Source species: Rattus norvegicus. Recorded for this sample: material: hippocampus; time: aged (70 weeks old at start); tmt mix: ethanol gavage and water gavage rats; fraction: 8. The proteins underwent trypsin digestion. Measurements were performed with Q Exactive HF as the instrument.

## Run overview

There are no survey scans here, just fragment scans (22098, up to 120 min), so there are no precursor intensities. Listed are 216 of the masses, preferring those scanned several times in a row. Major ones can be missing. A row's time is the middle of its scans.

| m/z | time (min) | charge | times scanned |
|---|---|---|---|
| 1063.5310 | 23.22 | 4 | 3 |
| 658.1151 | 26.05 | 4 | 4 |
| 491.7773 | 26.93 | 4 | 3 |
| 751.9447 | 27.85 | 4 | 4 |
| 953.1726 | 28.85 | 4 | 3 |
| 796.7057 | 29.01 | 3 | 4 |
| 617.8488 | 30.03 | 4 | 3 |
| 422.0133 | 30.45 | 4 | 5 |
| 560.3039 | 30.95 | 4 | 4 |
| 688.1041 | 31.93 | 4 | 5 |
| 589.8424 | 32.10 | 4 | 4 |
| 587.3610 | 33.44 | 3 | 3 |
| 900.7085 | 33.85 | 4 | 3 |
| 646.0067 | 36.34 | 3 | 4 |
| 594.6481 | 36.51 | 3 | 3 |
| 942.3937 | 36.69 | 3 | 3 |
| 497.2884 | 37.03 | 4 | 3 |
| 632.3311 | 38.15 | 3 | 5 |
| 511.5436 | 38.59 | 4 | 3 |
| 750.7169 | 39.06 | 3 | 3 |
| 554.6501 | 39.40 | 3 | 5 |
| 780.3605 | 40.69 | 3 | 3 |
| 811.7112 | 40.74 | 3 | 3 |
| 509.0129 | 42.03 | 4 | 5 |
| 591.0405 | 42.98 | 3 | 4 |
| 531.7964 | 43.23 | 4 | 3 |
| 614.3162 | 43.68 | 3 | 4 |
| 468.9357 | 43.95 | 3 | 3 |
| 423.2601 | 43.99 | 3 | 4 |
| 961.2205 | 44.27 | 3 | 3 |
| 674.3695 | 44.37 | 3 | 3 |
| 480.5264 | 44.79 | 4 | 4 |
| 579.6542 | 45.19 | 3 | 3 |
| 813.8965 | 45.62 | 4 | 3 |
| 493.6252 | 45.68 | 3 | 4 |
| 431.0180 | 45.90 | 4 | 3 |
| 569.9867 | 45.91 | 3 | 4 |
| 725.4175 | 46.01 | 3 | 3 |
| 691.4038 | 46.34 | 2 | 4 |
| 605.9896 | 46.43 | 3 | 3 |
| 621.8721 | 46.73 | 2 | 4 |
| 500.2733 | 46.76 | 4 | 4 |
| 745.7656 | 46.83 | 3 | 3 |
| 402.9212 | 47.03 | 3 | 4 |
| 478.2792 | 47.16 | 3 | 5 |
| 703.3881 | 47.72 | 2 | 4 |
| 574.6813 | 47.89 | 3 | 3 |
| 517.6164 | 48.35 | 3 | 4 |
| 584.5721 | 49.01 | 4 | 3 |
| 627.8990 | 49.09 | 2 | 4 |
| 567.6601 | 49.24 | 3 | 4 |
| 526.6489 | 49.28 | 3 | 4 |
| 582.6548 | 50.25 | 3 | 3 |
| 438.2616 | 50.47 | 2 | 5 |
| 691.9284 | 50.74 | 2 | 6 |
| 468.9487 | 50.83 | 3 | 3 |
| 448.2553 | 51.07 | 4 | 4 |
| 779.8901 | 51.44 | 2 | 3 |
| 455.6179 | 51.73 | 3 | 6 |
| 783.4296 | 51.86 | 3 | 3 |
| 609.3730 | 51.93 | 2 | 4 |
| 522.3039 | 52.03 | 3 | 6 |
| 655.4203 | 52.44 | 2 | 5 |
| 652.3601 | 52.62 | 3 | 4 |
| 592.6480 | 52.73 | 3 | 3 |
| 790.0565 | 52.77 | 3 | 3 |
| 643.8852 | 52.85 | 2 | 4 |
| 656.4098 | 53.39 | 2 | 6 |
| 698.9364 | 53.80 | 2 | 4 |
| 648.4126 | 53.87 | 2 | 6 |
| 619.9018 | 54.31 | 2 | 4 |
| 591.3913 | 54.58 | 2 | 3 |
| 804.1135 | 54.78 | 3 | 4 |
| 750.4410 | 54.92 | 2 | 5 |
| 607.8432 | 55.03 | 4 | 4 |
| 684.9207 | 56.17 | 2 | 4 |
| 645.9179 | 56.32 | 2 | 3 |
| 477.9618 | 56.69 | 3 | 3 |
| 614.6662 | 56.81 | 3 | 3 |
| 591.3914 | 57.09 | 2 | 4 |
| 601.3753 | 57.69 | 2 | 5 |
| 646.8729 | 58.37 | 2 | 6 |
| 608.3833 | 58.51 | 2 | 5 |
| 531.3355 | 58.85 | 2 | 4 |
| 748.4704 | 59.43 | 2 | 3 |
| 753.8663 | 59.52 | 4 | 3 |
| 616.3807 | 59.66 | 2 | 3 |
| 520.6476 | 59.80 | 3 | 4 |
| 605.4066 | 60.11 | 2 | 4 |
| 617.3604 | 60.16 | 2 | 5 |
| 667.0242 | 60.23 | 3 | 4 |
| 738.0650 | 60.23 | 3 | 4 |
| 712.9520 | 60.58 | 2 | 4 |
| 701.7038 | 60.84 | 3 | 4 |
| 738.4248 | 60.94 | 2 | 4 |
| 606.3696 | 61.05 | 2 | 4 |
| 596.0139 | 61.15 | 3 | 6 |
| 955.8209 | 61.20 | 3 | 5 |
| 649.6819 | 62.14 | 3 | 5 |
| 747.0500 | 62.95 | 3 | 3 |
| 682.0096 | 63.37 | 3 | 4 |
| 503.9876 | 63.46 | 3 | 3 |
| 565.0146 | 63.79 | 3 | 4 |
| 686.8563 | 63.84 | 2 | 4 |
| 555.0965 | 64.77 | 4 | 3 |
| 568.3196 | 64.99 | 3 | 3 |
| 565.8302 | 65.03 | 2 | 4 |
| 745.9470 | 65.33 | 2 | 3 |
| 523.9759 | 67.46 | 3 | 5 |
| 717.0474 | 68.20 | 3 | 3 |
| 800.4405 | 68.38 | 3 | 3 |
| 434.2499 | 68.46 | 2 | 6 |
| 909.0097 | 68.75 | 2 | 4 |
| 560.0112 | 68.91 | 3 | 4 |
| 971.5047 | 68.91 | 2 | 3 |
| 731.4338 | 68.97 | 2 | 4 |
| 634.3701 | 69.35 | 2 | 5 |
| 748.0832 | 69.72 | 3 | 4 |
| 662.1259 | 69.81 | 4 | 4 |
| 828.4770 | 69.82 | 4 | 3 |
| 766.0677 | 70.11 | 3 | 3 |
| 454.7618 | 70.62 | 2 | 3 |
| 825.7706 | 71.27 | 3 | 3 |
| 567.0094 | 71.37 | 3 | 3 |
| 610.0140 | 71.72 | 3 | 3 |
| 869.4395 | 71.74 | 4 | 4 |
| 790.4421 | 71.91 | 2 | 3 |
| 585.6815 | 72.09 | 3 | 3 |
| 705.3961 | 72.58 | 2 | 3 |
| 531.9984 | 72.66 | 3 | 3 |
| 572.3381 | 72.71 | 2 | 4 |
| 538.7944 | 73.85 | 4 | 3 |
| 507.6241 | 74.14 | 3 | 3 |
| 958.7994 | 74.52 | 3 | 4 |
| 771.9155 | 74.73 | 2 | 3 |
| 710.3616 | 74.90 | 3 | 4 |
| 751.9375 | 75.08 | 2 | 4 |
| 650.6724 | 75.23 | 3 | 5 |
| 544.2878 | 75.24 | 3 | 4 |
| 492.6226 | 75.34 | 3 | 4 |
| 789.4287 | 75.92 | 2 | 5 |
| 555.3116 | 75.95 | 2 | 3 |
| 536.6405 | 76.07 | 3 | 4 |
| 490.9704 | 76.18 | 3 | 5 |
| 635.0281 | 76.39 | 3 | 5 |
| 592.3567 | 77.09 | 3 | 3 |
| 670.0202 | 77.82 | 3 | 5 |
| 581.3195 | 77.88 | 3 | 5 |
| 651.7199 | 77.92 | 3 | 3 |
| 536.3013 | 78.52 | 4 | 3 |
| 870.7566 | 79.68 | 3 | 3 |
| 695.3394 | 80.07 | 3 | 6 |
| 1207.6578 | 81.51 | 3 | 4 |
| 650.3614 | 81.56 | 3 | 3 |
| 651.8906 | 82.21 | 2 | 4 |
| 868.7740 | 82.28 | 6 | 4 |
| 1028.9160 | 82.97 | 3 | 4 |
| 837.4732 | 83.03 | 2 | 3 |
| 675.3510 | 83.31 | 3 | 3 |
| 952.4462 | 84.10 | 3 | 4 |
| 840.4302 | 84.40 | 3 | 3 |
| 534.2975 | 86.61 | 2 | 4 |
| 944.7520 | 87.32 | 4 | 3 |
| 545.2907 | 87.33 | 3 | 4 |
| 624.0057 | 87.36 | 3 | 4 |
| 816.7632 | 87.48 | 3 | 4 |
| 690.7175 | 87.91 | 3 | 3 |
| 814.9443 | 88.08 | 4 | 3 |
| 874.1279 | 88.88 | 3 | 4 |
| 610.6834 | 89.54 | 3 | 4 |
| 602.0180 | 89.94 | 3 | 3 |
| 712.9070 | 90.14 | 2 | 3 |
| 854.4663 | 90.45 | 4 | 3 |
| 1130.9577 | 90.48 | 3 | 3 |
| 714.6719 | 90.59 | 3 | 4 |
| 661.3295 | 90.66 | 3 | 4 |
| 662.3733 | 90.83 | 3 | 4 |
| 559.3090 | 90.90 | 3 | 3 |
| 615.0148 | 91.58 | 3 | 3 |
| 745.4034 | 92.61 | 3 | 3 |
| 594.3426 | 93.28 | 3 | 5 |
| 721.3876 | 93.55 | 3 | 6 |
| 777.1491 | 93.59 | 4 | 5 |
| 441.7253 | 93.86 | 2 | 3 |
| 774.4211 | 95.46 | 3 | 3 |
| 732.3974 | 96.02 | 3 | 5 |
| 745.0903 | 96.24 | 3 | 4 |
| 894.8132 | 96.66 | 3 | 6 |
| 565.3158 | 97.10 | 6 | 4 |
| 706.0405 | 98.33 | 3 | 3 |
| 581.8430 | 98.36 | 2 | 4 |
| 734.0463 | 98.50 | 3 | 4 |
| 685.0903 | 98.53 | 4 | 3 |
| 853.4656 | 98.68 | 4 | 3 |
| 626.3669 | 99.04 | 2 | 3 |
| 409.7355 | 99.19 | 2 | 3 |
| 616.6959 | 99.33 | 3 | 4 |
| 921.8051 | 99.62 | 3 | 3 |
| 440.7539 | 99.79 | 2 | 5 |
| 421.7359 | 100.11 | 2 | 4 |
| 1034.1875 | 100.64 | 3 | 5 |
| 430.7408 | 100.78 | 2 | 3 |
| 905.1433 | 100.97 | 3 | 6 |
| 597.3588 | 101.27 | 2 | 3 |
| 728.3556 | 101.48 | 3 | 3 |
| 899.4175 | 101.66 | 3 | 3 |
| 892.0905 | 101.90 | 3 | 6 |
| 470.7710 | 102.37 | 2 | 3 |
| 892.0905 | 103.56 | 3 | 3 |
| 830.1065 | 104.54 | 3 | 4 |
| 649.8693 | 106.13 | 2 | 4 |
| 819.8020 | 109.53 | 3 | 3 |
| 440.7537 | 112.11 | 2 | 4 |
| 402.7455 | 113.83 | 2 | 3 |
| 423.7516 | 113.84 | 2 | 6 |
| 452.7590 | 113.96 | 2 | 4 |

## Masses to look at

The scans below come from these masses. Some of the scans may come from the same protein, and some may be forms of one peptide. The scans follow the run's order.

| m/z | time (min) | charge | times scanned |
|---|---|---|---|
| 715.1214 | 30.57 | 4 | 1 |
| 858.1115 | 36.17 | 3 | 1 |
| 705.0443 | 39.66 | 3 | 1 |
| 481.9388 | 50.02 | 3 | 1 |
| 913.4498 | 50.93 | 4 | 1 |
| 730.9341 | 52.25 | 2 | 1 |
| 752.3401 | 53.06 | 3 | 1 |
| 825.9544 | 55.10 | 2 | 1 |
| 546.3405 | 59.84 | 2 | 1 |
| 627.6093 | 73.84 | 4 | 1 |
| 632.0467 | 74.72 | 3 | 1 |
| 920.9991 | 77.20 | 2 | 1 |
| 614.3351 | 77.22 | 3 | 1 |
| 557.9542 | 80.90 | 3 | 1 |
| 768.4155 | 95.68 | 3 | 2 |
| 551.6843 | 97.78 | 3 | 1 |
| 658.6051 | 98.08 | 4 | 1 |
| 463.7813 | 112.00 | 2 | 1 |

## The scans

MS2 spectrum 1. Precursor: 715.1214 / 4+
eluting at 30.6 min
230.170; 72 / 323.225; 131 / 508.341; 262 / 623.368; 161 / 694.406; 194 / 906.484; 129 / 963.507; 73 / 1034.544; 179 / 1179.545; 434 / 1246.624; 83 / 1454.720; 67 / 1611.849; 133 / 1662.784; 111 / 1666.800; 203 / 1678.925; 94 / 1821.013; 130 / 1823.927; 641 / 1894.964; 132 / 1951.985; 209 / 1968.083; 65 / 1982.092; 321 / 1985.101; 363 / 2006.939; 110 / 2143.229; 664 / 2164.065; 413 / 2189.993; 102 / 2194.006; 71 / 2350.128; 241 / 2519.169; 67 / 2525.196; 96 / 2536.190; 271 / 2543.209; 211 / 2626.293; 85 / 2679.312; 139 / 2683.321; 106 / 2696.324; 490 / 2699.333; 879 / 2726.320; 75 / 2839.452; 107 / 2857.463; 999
Likeliest peptide: (tmtpro)-ERSEEEDK(tmtpro)PDAGPDADGK(tmtpro) [90%]
Protein: A-kinase anchor protein 12 (Akap12, Q5QD51)
Fragment assignments: 2857.463 parent; 1823.927 b(10); 1179.545 b(7); 2164.065 b(14); 508.341 y(2); 2350.128 b(16); 1951.985 b(12); 694.406 y(4); 1034.544 y(8); 623.368 y(3); 1611.849 b(8); 1894.964 b(11); 906.484 y(6); 1678.925 y(11); 1246.624 y(10); 963.507 y(7)

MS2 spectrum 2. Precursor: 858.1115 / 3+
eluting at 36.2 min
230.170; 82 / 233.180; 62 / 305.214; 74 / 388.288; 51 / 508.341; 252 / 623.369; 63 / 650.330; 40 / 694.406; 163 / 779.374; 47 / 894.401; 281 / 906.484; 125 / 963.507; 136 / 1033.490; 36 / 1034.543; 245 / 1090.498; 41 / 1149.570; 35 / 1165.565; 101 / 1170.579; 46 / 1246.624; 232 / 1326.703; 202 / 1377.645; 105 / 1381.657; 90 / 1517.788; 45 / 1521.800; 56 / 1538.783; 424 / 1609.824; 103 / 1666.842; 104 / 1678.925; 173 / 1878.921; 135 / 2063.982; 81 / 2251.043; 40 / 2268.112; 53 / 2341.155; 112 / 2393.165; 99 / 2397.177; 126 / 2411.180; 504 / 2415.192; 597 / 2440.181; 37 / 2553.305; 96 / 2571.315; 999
Against scan 1, this peptide measures about 285.14 Da lighter. Shared peaks include that scan's y(2), y(3), y(4), y(6), y(7), y(8), y(10) and y(11). Shifted by that mass: that scan's b(7) to 894.401 (b(5) here), b(8) to 1326.703 (b(6) here), b(10) to 1538.783 (b(8) here), b(11) to 1609.824 (b(9) here), b(12) to 1666.842 (b(10) here).
Likeliest peptide: (tmtpro)-SEEEDK(tmtpro)PDAGPDADGK(tmtpro) [99%]
Protein: A-kinase anchor protein 12 (Akap12, Q5QD51)
Fragment assignments: 1538.783 b(8); 894.401 b(5); 508.341 y(2); 1034.543 y(8); 1246.624 y(10); 1326.703 b(6); 1678.925 y(11); 694.406 y(4); 963.507 y(7); 1878.921 b(12); 906.484 y(6); 1666.842 b(10); 1609.824 b(9); 305.214 intact tag; 623.369 y(3); 779.374 b(4); 650.330 b(3); 1149.570 y(9)

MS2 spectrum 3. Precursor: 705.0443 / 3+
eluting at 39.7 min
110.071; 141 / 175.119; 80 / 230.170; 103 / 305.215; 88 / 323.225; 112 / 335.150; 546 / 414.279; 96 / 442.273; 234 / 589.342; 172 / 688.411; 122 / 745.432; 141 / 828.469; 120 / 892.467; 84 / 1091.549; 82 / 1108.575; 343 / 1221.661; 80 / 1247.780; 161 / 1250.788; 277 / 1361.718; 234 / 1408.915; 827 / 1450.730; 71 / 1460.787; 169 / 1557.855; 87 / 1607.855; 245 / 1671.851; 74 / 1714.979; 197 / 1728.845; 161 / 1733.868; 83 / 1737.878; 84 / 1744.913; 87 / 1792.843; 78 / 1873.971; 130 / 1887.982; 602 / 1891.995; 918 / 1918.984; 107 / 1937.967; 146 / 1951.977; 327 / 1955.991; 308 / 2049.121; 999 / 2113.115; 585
Likeliest peptide: (tmtpro)-HFVGM(ox)LPEK(tmtpro)DC(cam)R [99%]
Protein: Destrin (Dstn, Q7M0E3)
Fragment assignments: 2113.115 parent; 335.150 y(2); 1108.575 y(6); 1607.855 y(11)-CH4SO; 1361.718 y(9)-CH4SO; 442.273 b(1); 1714.979 b(10)-CH4SO; 589.342 b(2); 1460.787 y(10)-CH4SO; 110.071 immonium H; 745.432 b(4); 688.411 b(3); 828.469 b(5)-CH4SO; 414.279 a(1); 305.215 intact tag; 892.467 b(5); 1091.549 y(6)-NH3; 1221.661 y(7); 175.119 y(1); 1671.851 y(11)

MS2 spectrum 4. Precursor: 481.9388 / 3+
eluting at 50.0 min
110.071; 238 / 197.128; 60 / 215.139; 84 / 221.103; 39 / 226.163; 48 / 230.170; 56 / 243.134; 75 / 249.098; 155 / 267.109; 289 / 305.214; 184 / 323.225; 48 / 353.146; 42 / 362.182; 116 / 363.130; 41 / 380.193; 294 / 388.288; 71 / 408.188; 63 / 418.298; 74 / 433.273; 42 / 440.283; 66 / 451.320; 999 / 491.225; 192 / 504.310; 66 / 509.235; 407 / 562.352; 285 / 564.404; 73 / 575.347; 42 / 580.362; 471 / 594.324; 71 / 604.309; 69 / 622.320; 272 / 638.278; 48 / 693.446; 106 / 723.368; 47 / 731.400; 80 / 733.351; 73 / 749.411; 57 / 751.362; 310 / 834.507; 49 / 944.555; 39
Likeliest peptide: EHLEIELEK(tmtpro) [99%]
Protein: Kinectin 1 (Ktn1, A0A8I6A4W2)
Fragment assignments: 451.320 y(1); 580.362 y(2); 509.235 b(4); 751.362 b(6); 380.193 b(3); 267.109 b(2); 562.352 y(2)-H2O; 622.320 b(5); 110.071 immonium H; 491.225 b(4)-H2O; 305.214 intact tag; 249.098 b(2)-H2O; 362.182 b(3)-H2O; 693.446 y(3); 215.139 int LE-CO; 243.134 int LE; 733.351 b(6)-H2O; 594.324 a(5); 604.309 b(5)-H2O; 226.163 y(1) 2+; 723.368 a(6)

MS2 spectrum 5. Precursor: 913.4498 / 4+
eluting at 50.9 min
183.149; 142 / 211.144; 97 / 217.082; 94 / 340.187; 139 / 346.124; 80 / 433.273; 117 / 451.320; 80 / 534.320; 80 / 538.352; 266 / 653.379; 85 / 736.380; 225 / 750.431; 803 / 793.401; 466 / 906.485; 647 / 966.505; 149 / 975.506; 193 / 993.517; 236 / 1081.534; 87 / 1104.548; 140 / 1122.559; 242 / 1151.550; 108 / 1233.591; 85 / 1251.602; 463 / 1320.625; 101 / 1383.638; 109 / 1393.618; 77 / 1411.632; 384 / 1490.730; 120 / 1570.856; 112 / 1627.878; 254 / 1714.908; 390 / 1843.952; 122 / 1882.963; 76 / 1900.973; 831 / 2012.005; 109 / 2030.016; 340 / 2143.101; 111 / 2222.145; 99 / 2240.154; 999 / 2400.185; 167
Likeliest peptide: (tmtpro)-QTSDGLSEEC(cam)PLEGESGGK(tmtpro)DSEPDSK(tmtpro) [99%]
Protein: Aftiphilin (Aftph, A0A8I5ZX25)
Fragment assignments: 2240.154 y(16); 1900.973 y(13); 750.431 y(4); 906.485 b(6); 793.401 b(5); 1251.602 b(9); 1714.908 y(11); 1411.632 b(10); 2030.016 y(14); 538.352 y(2); 1627.878 y(10); 1122.559 b(8); 993.517 b(7); 736.380 b(4); 975.506 b(7)-H2O; 2400.185 y(17); 966.505 y(6); 183.149 int PL-CO; 1104.548 b(8)-H2O; 340.187 int PLE; 1843.952 y(12); 433.273 b(1); 1570.856 y(9); 2143.101 y(15); 1383.638 a(10); 2012.005 y(14)-H2O; 1320.625 y(19)-H2O 2+; 2222.145 y(16)-H2O; 211.144 int PL; 217.082 int SE; 1081.534 y(7); 1233.591 b(9)-H2O; 653.379 y(3); 451.320 y(1); 346.124 int SEE; 534.320 b(2); 1393.618 b(10)-H2O; 1882.963 y(13)-H2O

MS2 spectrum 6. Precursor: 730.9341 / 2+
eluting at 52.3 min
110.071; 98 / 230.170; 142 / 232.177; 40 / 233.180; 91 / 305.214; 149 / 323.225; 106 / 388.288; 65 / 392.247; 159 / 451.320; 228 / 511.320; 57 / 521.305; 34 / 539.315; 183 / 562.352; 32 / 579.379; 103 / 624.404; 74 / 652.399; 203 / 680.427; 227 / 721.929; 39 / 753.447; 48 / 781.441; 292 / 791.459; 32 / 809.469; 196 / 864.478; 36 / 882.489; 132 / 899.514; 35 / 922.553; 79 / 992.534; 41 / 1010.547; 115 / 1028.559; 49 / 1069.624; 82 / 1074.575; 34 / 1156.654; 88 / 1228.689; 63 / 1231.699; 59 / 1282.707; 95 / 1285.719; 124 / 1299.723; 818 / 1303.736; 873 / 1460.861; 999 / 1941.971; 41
Likeliest peptide: (tmtpro)-SFIETQK(tmtpro) [99%]
Protein: Protein phosphatase 1 regulatory subunit 37 (Ppp1r37, B2RYF1)
Fragment assignments: 1460.861 parent; 781.441 b(4); 451.320 y(1); 680.427 y(3); 652.399 b(3); 809.469 y(4); 539.315 b(2); 392.247 b(1); 305.214 intact tag; 882.489 b(5); 1010.547 b(6); 579.379 y(2); 1069.624 y(6); 922.553 y(5); 624.404 a(3); 511.320 a(2); 753.447 a(4); 992.534 b(6)-H2O; 721.929 parent-H2O 2+; 864.478 b(5)-H2O; 521.305 b(2)-H2O; 791.459 y(4)-H2O; 562.352 y(2)-NH3

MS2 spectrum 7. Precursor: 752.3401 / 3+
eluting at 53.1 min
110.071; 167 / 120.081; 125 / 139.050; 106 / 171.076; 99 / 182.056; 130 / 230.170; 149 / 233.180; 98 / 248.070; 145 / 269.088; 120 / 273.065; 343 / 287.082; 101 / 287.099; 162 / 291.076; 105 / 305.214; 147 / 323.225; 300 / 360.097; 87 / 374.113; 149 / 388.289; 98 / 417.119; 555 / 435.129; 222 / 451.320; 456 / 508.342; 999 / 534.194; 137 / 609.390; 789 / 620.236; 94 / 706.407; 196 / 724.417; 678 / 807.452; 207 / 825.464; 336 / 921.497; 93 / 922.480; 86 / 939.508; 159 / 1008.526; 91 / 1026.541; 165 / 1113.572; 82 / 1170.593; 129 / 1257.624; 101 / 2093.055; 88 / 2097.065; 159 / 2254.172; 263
Likeliest peptide: not identified

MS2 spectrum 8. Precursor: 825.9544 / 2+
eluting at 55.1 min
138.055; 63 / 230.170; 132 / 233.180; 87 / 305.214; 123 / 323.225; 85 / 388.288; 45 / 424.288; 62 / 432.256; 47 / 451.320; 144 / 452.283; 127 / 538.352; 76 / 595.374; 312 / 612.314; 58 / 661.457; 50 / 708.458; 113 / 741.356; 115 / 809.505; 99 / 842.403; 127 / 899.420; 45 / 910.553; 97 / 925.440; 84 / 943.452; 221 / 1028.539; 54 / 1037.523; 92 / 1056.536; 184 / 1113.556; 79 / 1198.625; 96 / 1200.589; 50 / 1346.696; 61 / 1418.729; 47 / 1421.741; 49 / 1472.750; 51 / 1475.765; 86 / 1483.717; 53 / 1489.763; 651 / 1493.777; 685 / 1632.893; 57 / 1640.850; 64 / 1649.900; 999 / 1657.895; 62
Likeliest peptide: (tmtpro)-FC(cam)ETTIGSK(tmtpro) [99%]
Protein: Glycerol-3-phosphate dehydrogenase [NAD(+)] (Gpd1l, D3ZAP9)
Fragment assignments: 595.374 y(3); 943.452 b(5); 1056.536 b(6); 451.320 y(1); 842.403 b(4); 452.283 b(1); 305.214 intact tag; 741.356 b(3); 708.458 y(4); 809.505 y(5); 910.553 y(6); 925.440 b(5)-H2O; 1113.556 b(7); 538.352 y(2); 424.288 a(1); 612.314 b(2); 1028.539 a(6); 1200.589 b(8)

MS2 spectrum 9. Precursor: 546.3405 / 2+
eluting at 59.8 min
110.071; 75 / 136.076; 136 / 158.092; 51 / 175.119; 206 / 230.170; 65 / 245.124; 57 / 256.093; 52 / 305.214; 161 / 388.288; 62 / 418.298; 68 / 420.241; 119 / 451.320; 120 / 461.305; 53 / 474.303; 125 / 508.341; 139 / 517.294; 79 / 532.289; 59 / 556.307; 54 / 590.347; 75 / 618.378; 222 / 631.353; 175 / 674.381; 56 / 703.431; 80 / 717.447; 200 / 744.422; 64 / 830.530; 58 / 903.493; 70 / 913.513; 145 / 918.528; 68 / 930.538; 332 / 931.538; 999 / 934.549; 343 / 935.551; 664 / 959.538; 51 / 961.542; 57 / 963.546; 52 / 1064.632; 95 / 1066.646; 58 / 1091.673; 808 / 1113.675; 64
Likeliest peptide: (tmtpro)-LAEVLSR [98%]
Protein: FAST kinase domain-containing protein 2, mitochondrial (Fastkd2, Q5M7V7)
Fragment assignments: 1091.673 parent; 618.378 b(3); 175.119 y(1); 717.447 b(4); 305.214 intact tag; 474.303 y(4); 418.298 b(1); 830.530 b(5); 245.124 y(2)-NH3; 674.381 y(6); 158.092 y(1)-NH3

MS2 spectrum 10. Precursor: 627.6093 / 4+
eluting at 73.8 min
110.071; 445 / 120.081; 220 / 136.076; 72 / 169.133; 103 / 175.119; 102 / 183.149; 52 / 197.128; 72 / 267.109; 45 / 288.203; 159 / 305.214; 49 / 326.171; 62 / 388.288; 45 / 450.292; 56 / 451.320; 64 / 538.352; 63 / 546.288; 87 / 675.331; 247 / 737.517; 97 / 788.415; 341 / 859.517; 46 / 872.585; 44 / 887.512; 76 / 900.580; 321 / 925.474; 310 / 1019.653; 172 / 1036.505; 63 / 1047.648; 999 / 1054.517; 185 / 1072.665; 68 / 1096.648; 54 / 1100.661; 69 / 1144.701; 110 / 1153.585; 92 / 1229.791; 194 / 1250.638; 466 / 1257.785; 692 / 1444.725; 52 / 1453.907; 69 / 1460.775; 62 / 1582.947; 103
Likeliest peptide: (tmtpro)-K(tmtpro)YFPIPVEHLEEEIR [99%]
Protein: Receptor-type tyrosine-protein phosphatase epsilon (Ptpre, B2GV87)
Fragment assignments: 1047.648 b(3); 1257.785 b(5); 1250.638 y(10); 110.071 immonium H; 788.415 y(6); 900.580 b(2); 925.474 y(7); 675.331 y(5); 120.081 immonium F; 1229.791 a(5); 1054.517 y(8); 1019.653 a(3); 288.203 y(2); 1144.701 b(4); 1582.947 b(8); 169.133 int PV-CO; 175.119 y(1); 737.517 b(1); 1153.585 y(9); 546.288 y(4); 197.128 int PV; 136.076 immonium Y; 1453.907 b(7); 1036.505 y(8)-H2O; 1460.775 y(12); 326.171 int PVE; 305.214 intact tag; 267.109 int EH; 872.585 a(2)

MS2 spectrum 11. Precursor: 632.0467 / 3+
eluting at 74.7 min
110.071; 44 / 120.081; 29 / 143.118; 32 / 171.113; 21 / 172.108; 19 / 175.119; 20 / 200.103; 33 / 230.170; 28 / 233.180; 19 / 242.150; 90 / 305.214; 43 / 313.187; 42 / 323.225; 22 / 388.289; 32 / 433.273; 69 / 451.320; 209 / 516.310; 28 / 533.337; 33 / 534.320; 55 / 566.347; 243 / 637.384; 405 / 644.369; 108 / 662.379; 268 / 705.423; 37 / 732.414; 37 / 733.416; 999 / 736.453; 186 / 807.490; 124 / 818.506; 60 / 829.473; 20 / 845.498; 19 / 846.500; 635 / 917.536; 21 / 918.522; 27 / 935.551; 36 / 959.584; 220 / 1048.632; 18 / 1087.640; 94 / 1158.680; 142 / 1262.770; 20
Likeliest peptide: (tmtpro)-QTQAILQAVADK(tmtpro) [99%]
Protein: A-kinase anchor protein 12 (Akap12, Q5QD51)
Fragment assignments: 733.416 b(4); 846.500 b(5); 637.384 y(3); 662.379 b(3); 566.347 y(2); 959.584 b(6); 451.320 y(1); 736.453 y(4); 1158.680 b(8); 807.490 y(5); 644.369 b(3)-H2O; 1087.640 b(7); 242.150 int LQ; 433.273 b(1); 818.506 a(5); 534.320 b(2); 305.214 intact tag; 313.187 int QAI; 705.423 a(4); 935.551 y(6); 200.103 int QA; 143.118 int AV-CO; 516.310 b(2)-H2O; 918.522 y(6)-NH3; 171.113 int AV; 917.536 y(6)-H2O; 829.473 b(5)-NH3; 172.108 int QA-CO; 1048.632 y(7)

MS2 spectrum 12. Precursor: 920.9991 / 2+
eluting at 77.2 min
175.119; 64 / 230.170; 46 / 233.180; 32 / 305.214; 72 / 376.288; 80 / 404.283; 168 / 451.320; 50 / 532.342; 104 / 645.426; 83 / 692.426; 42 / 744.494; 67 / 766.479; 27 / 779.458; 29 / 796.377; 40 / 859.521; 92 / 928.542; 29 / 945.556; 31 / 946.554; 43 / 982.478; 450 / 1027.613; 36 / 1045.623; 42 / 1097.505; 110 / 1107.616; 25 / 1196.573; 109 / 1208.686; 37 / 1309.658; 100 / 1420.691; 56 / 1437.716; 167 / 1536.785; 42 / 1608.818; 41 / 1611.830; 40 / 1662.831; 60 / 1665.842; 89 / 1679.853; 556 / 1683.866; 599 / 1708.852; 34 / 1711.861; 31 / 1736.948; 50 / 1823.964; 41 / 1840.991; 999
Likeliest peptide: (tmtpro)-VQLVDSVYC(cam)IGQR [99%]
Protein: Cytoplasmic protein (Nck2, A6INR5)
Fragment assignments: 1840.991 parent; 982.478 y(8); 404.283 b(1); 1437.716 y(12); 1097.505 y(9); 1196.573 y(10); 532.342 b(2); 1309.658 y(11); 859.521 b(5); 645.426 b(3); 376.288 a(1); 305.214 intact tag; 744.494 b(4); 175.119 y(1); 1420.691 y(12)-NH3; 946.554 b(6); 1045.623 b(7); 796.377 y(6); 1208.686 b(8); 1027.613 b(7)-H2O; 928.542 b(6)-H2O

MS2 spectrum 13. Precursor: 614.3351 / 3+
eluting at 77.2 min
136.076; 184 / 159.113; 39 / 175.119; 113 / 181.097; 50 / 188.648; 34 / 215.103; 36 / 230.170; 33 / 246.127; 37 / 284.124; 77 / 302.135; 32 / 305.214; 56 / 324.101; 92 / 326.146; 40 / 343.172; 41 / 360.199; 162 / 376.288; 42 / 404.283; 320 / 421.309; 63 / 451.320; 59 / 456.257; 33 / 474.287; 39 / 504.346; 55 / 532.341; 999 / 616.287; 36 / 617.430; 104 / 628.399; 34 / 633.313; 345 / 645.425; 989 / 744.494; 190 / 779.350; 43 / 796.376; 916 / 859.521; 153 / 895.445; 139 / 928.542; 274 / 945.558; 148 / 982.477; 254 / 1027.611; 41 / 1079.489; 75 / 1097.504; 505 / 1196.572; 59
The same neutral mass as scan 12, in a different charge state and at about the same time. Shared peaks include that scan's b(3), b(4), b(5), y(1), y(6), y(8), y(9) and y(10).
Likeliest peptide: (tmtpro)-VQLVDSVYC(cam)IGQR [99%]
Protein: Cytoplasmic protein (Nck2, A6INR5)
Fragment assignments: 532.341 b(2); 645.425 b(3); 796.376 y(6); 1097.504 y(9); 633.313 y(5); 404.283 b(1); 928.542 b(6)-H2O; 982.477 y(8); 744.494 b(4); 136.076 immonium Y; 360.199 y(3); 859.521 b(5); 895.445 y(7); 175.119 y(1); 617.430 a(3); 324.101 int YC(cam); 284.124 int VDS-H2O; 1079.489 y(9)-H2O; 1196.572 y(10); 305.214 intact tag; 504.346 a(2); 779.350 y(6)-NH3; 376.288 a(1); 343.172 y(3)-NH3; 1027.611 b(7)-H2O; 616.287 y(5)-NH3; 215.103 int VD; 628.399 b(3)-NH3; 456.257 y(4)-NH3; 302.135 int VDS

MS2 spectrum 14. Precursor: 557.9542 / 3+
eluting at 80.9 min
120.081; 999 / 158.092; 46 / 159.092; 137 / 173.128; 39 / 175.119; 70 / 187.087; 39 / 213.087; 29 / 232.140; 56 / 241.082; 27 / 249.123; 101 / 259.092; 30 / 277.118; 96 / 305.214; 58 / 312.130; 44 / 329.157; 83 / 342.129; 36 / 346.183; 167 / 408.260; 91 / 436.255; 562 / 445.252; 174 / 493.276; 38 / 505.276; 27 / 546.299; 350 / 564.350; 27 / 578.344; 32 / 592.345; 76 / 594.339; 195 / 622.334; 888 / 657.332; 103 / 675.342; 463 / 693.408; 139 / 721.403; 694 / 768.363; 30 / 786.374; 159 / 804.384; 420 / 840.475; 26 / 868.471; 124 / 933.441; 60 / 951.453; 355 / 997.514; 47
Likeliest peptide: (tmtpro)-MWVFEETVNGR [99%]
Protein: Glycerol-3-phosphate dehydrogenase [NAD(+)] (Gpd1l, D3ZAP9)
Fragment assignments: 120.081 immonium F; 622.334 b(2); 721.403 b(3); 436.255 b(1); 675.342 y(6); 804.384 y(7); 951.453 y(8); 546.299 y(5); 594.339 a(2); 445.252 y(4); 346.183 y(3); 786.374 y(7)-H2O; 693.408 a(3); 159.092 immonium W; 868.471 b(4); 657.332 y(6)-H2O; 249.123 int FE-CO; 277.118 int FE; 408.260 a(1); 329.157 y(3)-NH3; 175.119 y(1); 933.441 y(8)-H2O; 305.214 intact tag; 232.140 y(2); 997.514 b(5); 158.092 y(1)-NH3; 259.092 int EE; 241.082 int EE-H2O; 840.475 a(4)

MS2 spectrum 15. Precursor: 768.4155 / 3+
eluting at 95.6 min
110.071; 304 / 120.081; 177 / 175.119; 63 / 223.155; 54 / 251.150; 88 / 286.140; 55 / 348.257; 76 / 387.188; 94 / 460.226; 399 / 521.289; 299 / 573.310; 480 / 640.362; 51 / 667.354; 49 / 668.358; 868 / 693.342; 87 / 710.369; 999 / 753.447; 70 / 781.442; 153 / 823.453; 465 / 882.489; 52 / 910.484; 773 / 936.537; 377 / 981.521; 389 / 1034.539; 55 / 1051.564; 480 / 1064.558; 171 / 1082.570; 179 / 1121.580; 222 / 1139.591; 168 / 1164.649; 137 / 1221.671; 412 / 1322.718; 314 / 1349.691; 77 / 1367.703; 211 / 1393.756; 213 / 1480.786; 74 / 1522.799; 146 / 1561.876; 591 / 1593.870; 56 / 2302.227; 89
Likeliest peptide: (tmtpro)-TDFLEATGLDLLHLGNNR [99%]
Protein: SLIT and NTRK-like family, member 5 (Slitrk5, M0R9U3)
Fragment assignments: 710.369 y(6); 668.358 b(3); 910.484 b(5); 1051.564 y(9); 573.310 y(5); 823.453 y(7); 1221.671 y(11); 460.226 y(4); 981.521 b(6); 936.537 y(8); 1322.718 y(12); 110.071 immonium H; 521.289 b(2); 1121.580 b(8)-H2O; 1393.756 y(13); 1367.703 b(10); 1082.570 b(7); 120.081 immonium F; 1064.558 b(7)-H2O; 1139.591 b(8); 781.442 b(4); 1522.799 y(14); 1164.649 y(10); 387.188 int TGLD; 251.150 int LH; 693.342 y(6)-NH3; 1349.691 b(10)-H2O; 1480.786 b(11); 753.447 a(4); 175.119 y(1); 1593.870 b(12); 286.140 int GLD; 1034.539 y(9)-NH3; 223.155 int LH-CO; 882.489 a(5); 640.362 a(3)

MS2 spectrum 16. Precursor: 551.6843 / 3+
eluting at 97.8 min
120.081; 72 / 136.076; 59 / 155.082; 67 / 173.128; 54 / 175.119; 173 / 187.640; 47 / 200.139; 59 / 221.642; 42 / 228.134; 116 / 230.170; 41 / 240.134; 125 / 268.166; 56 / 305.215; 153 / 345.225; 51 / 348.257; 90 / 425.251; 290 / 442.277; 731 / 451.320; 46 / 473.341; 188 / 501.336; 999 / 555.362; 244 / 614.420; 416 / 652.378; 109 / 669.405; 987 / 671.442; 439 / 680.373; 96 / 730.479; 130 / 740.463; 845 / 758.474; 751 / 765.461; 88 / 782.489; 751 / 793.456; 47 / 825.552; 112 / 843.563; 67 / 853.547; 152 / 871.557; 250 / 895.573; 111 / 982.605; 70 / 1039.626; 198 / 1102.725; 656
Likeliest peptide: (tmtpro)-PVLGSLLNLPGIR [99%]
Protein: Golgi transport 1B (Golt1b, B0BNB0)
Fragment assignments: 501.336 b(2); 669.405 y(6); 740.463 b(5)-H2O; 758.474 b(5); 782.489 y(7); 442.277 y(4); 671.442 b(4); 614.420 b(3); 425.251 y(4)-NH3; 871.557 b(6); 555.362 y(5); 1039.626 y(10); 473.341 a(2); 175.119 y(1); 305.215 intact tag; 853.547 b(6)-H2O; 730.479 a(5); 228.134 int LN; 895.573 y(8); 652.378 y(6)-NH3; 765.461 y(7)-NH3; 982.605 y(9); 155.082 int PG; 843.563 a(6); 200.139 int LN-CO; 268.166 int LPG; 345.225 y(3); 221.642 y(4) 2+

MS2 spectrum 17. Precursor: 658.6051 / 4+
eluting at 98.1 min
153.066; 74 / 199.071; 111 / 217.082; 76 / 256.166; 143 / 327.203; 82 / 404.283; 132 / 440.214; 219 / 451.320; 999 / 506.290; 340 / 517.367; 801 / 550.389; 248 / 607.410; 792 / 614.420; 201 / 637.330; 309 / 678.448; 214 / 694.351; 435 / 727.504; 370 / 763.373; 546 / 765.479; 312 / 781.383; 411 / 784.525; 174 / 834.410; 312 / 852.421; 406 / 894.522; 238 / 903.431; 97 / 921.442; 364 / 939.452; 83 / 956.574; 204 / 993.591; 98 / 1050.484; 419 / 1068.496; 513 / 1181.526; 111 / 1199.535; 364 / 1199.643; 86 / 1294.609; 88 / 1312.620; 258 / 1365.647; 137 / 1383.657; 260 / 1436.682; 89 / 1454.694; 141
Likeliest peptide: (tmtpro)-SGGMGSASEMLAALAVESAGVK(tmtpro) [99%]
Protein: A-kinase anchor protein 12 (Akap12, Q5QD51)
Fragment assignments: 451.320 y(1); 607.410 y(3); 763.373 b(6)-H2O; 1068.496 b(9); 694.351 b(5); 1050.484 b(9)-H2O; 781.383 b(6); 852.421 b(7); 1199.535 b(10); 921.442 b(8)-H2O; 506.290 b(3); 765.479 y(5); 834.410 b(7)-H2O; 637.330 b(4); 1383.657 b(12); 1312.620 b(11); 550.389 y(2); 894.522 y(6); 678.448 y(4); 256.166 int LAA; 1454.694 b(13); 1365.647 b(12)-H2O; 1181.526 b(10)-H2O; 199.071 int SE-H2O; 993.591 y(7); 1436.682 b(13)-H2O; 1294.609 b(11)-H2O; 939.452 b(8); 327.203 int AALA; 217.082 int SE

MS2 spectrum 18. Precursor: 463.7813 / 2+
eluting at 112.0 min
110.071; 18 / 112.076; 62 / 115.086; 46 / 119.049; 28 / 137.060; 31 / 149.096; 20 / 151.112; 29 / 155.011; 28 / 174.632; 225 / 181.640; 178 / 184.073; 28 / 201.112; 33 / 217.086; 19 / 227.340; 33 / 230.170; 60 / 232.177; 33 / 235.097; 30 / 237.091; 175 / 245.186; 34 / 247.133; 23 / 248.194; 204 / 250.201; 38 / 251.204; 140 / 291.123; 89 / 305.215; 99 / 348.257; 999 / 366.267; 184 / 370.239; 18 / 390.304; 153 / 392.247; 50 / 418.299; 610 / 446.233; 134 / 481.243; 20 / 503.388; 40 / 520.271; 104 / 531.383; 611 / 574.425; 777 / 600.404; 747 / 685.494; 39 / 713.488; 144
Likeliest peptide: no reliable match

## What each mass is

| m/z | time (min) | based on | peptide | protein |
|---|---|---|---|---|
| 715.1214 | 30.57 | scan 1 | (tmtpro)-ERSEEEDK(tmtpro)PDAGPDADGK(tmtpro) | Akap12 |
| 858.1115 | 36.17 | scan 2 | (tmtpro)-SEEEDK(tmtpro)PDAGPDADGK(tmtpro) | Akap12 |
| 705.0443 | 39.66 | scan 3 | (tmtpro)-HFVGM(ox)LPEK(tmtpro)DC(cam)R | Dstn |
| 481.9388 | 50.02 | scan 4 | EHLEIELEK(tmtpro) | Ktn1 |
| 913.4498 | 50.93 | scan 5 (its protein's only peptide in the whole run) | (tmtpro)-QTSDGLSEEC(cam)PLEGESGGK(tmtpro)DSEPDSK(tmtpro) | Aftph (rests on one peptide) |
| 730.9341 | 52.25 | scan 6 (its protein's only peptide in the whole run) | (tmtpro)-SFIETQK(tmtpro) | Ppp1r37 (rests on one peptide) |
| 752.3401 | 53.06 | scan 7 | no label | - |
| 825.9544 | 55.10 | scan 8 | (tmtpro)-FC(cam)ETTIGSK(tmtpro) | Gpd1l |
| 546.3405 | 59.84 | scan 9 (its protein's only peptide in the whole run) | (tmtpro)-LAEVLSR | Fastkd2 (rests on one peptide) |
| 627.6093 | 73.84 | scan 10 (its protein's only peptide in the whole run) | (tmtpro)-K(tmtpro)YFPIPVEHLEEEIR | Ptpre (rests on one peptide) |
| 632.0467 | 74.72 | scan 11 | (tmtpro)-QTQAILQAVADK(tmtpro) | Akap12 |
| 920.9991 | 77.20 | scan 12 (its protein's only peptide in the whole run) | (tmtpro)-VQLVDSVYC(cam)IGQR | Nck2 (rests on one peptide) |
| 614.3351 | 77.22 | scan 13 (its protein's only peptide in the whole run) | (tmtpro)-VQLVDSVYC(cam)IGQR | Nck2 (rests on one peptide) |
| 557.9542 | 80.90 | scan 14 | (tmtpro)-MWVFEETVNGR | Gpd1l |
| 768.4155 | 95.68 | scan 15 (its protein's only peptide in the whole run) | (tmtpro)-TDFLEATGLDLLHLGNNR | Slitrk5 (rests on one peptide) |
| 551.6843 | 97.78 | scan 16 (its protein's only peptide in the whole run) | (tmtpro)-PVLGSLLNLPGIR | Golt1b (rests on one peptide) |
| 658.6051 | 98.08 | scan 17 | (tmtpro)-SGGMGSASEMLAALAVESAGVK(tmtpro) | Akap12 |
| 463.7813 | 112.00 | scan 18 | no label | - |

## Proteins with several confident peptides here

- Scans 1, 2, 11 and 17: 4 peptides of A-kinase anchor protein 12 (Akap12, Q5QD51). These scans cover residues 1017-1028, 1464-1481 and 1575-1596 of its 1687 residues.
- Scans 8 and 14: 2 peptides of Glycerol-3-phosphate dehydrogenase [NAD(+)] (Gpd1l, D3ZAP9). These scans cover residues 40-50 and 163-171 of its 351 residues.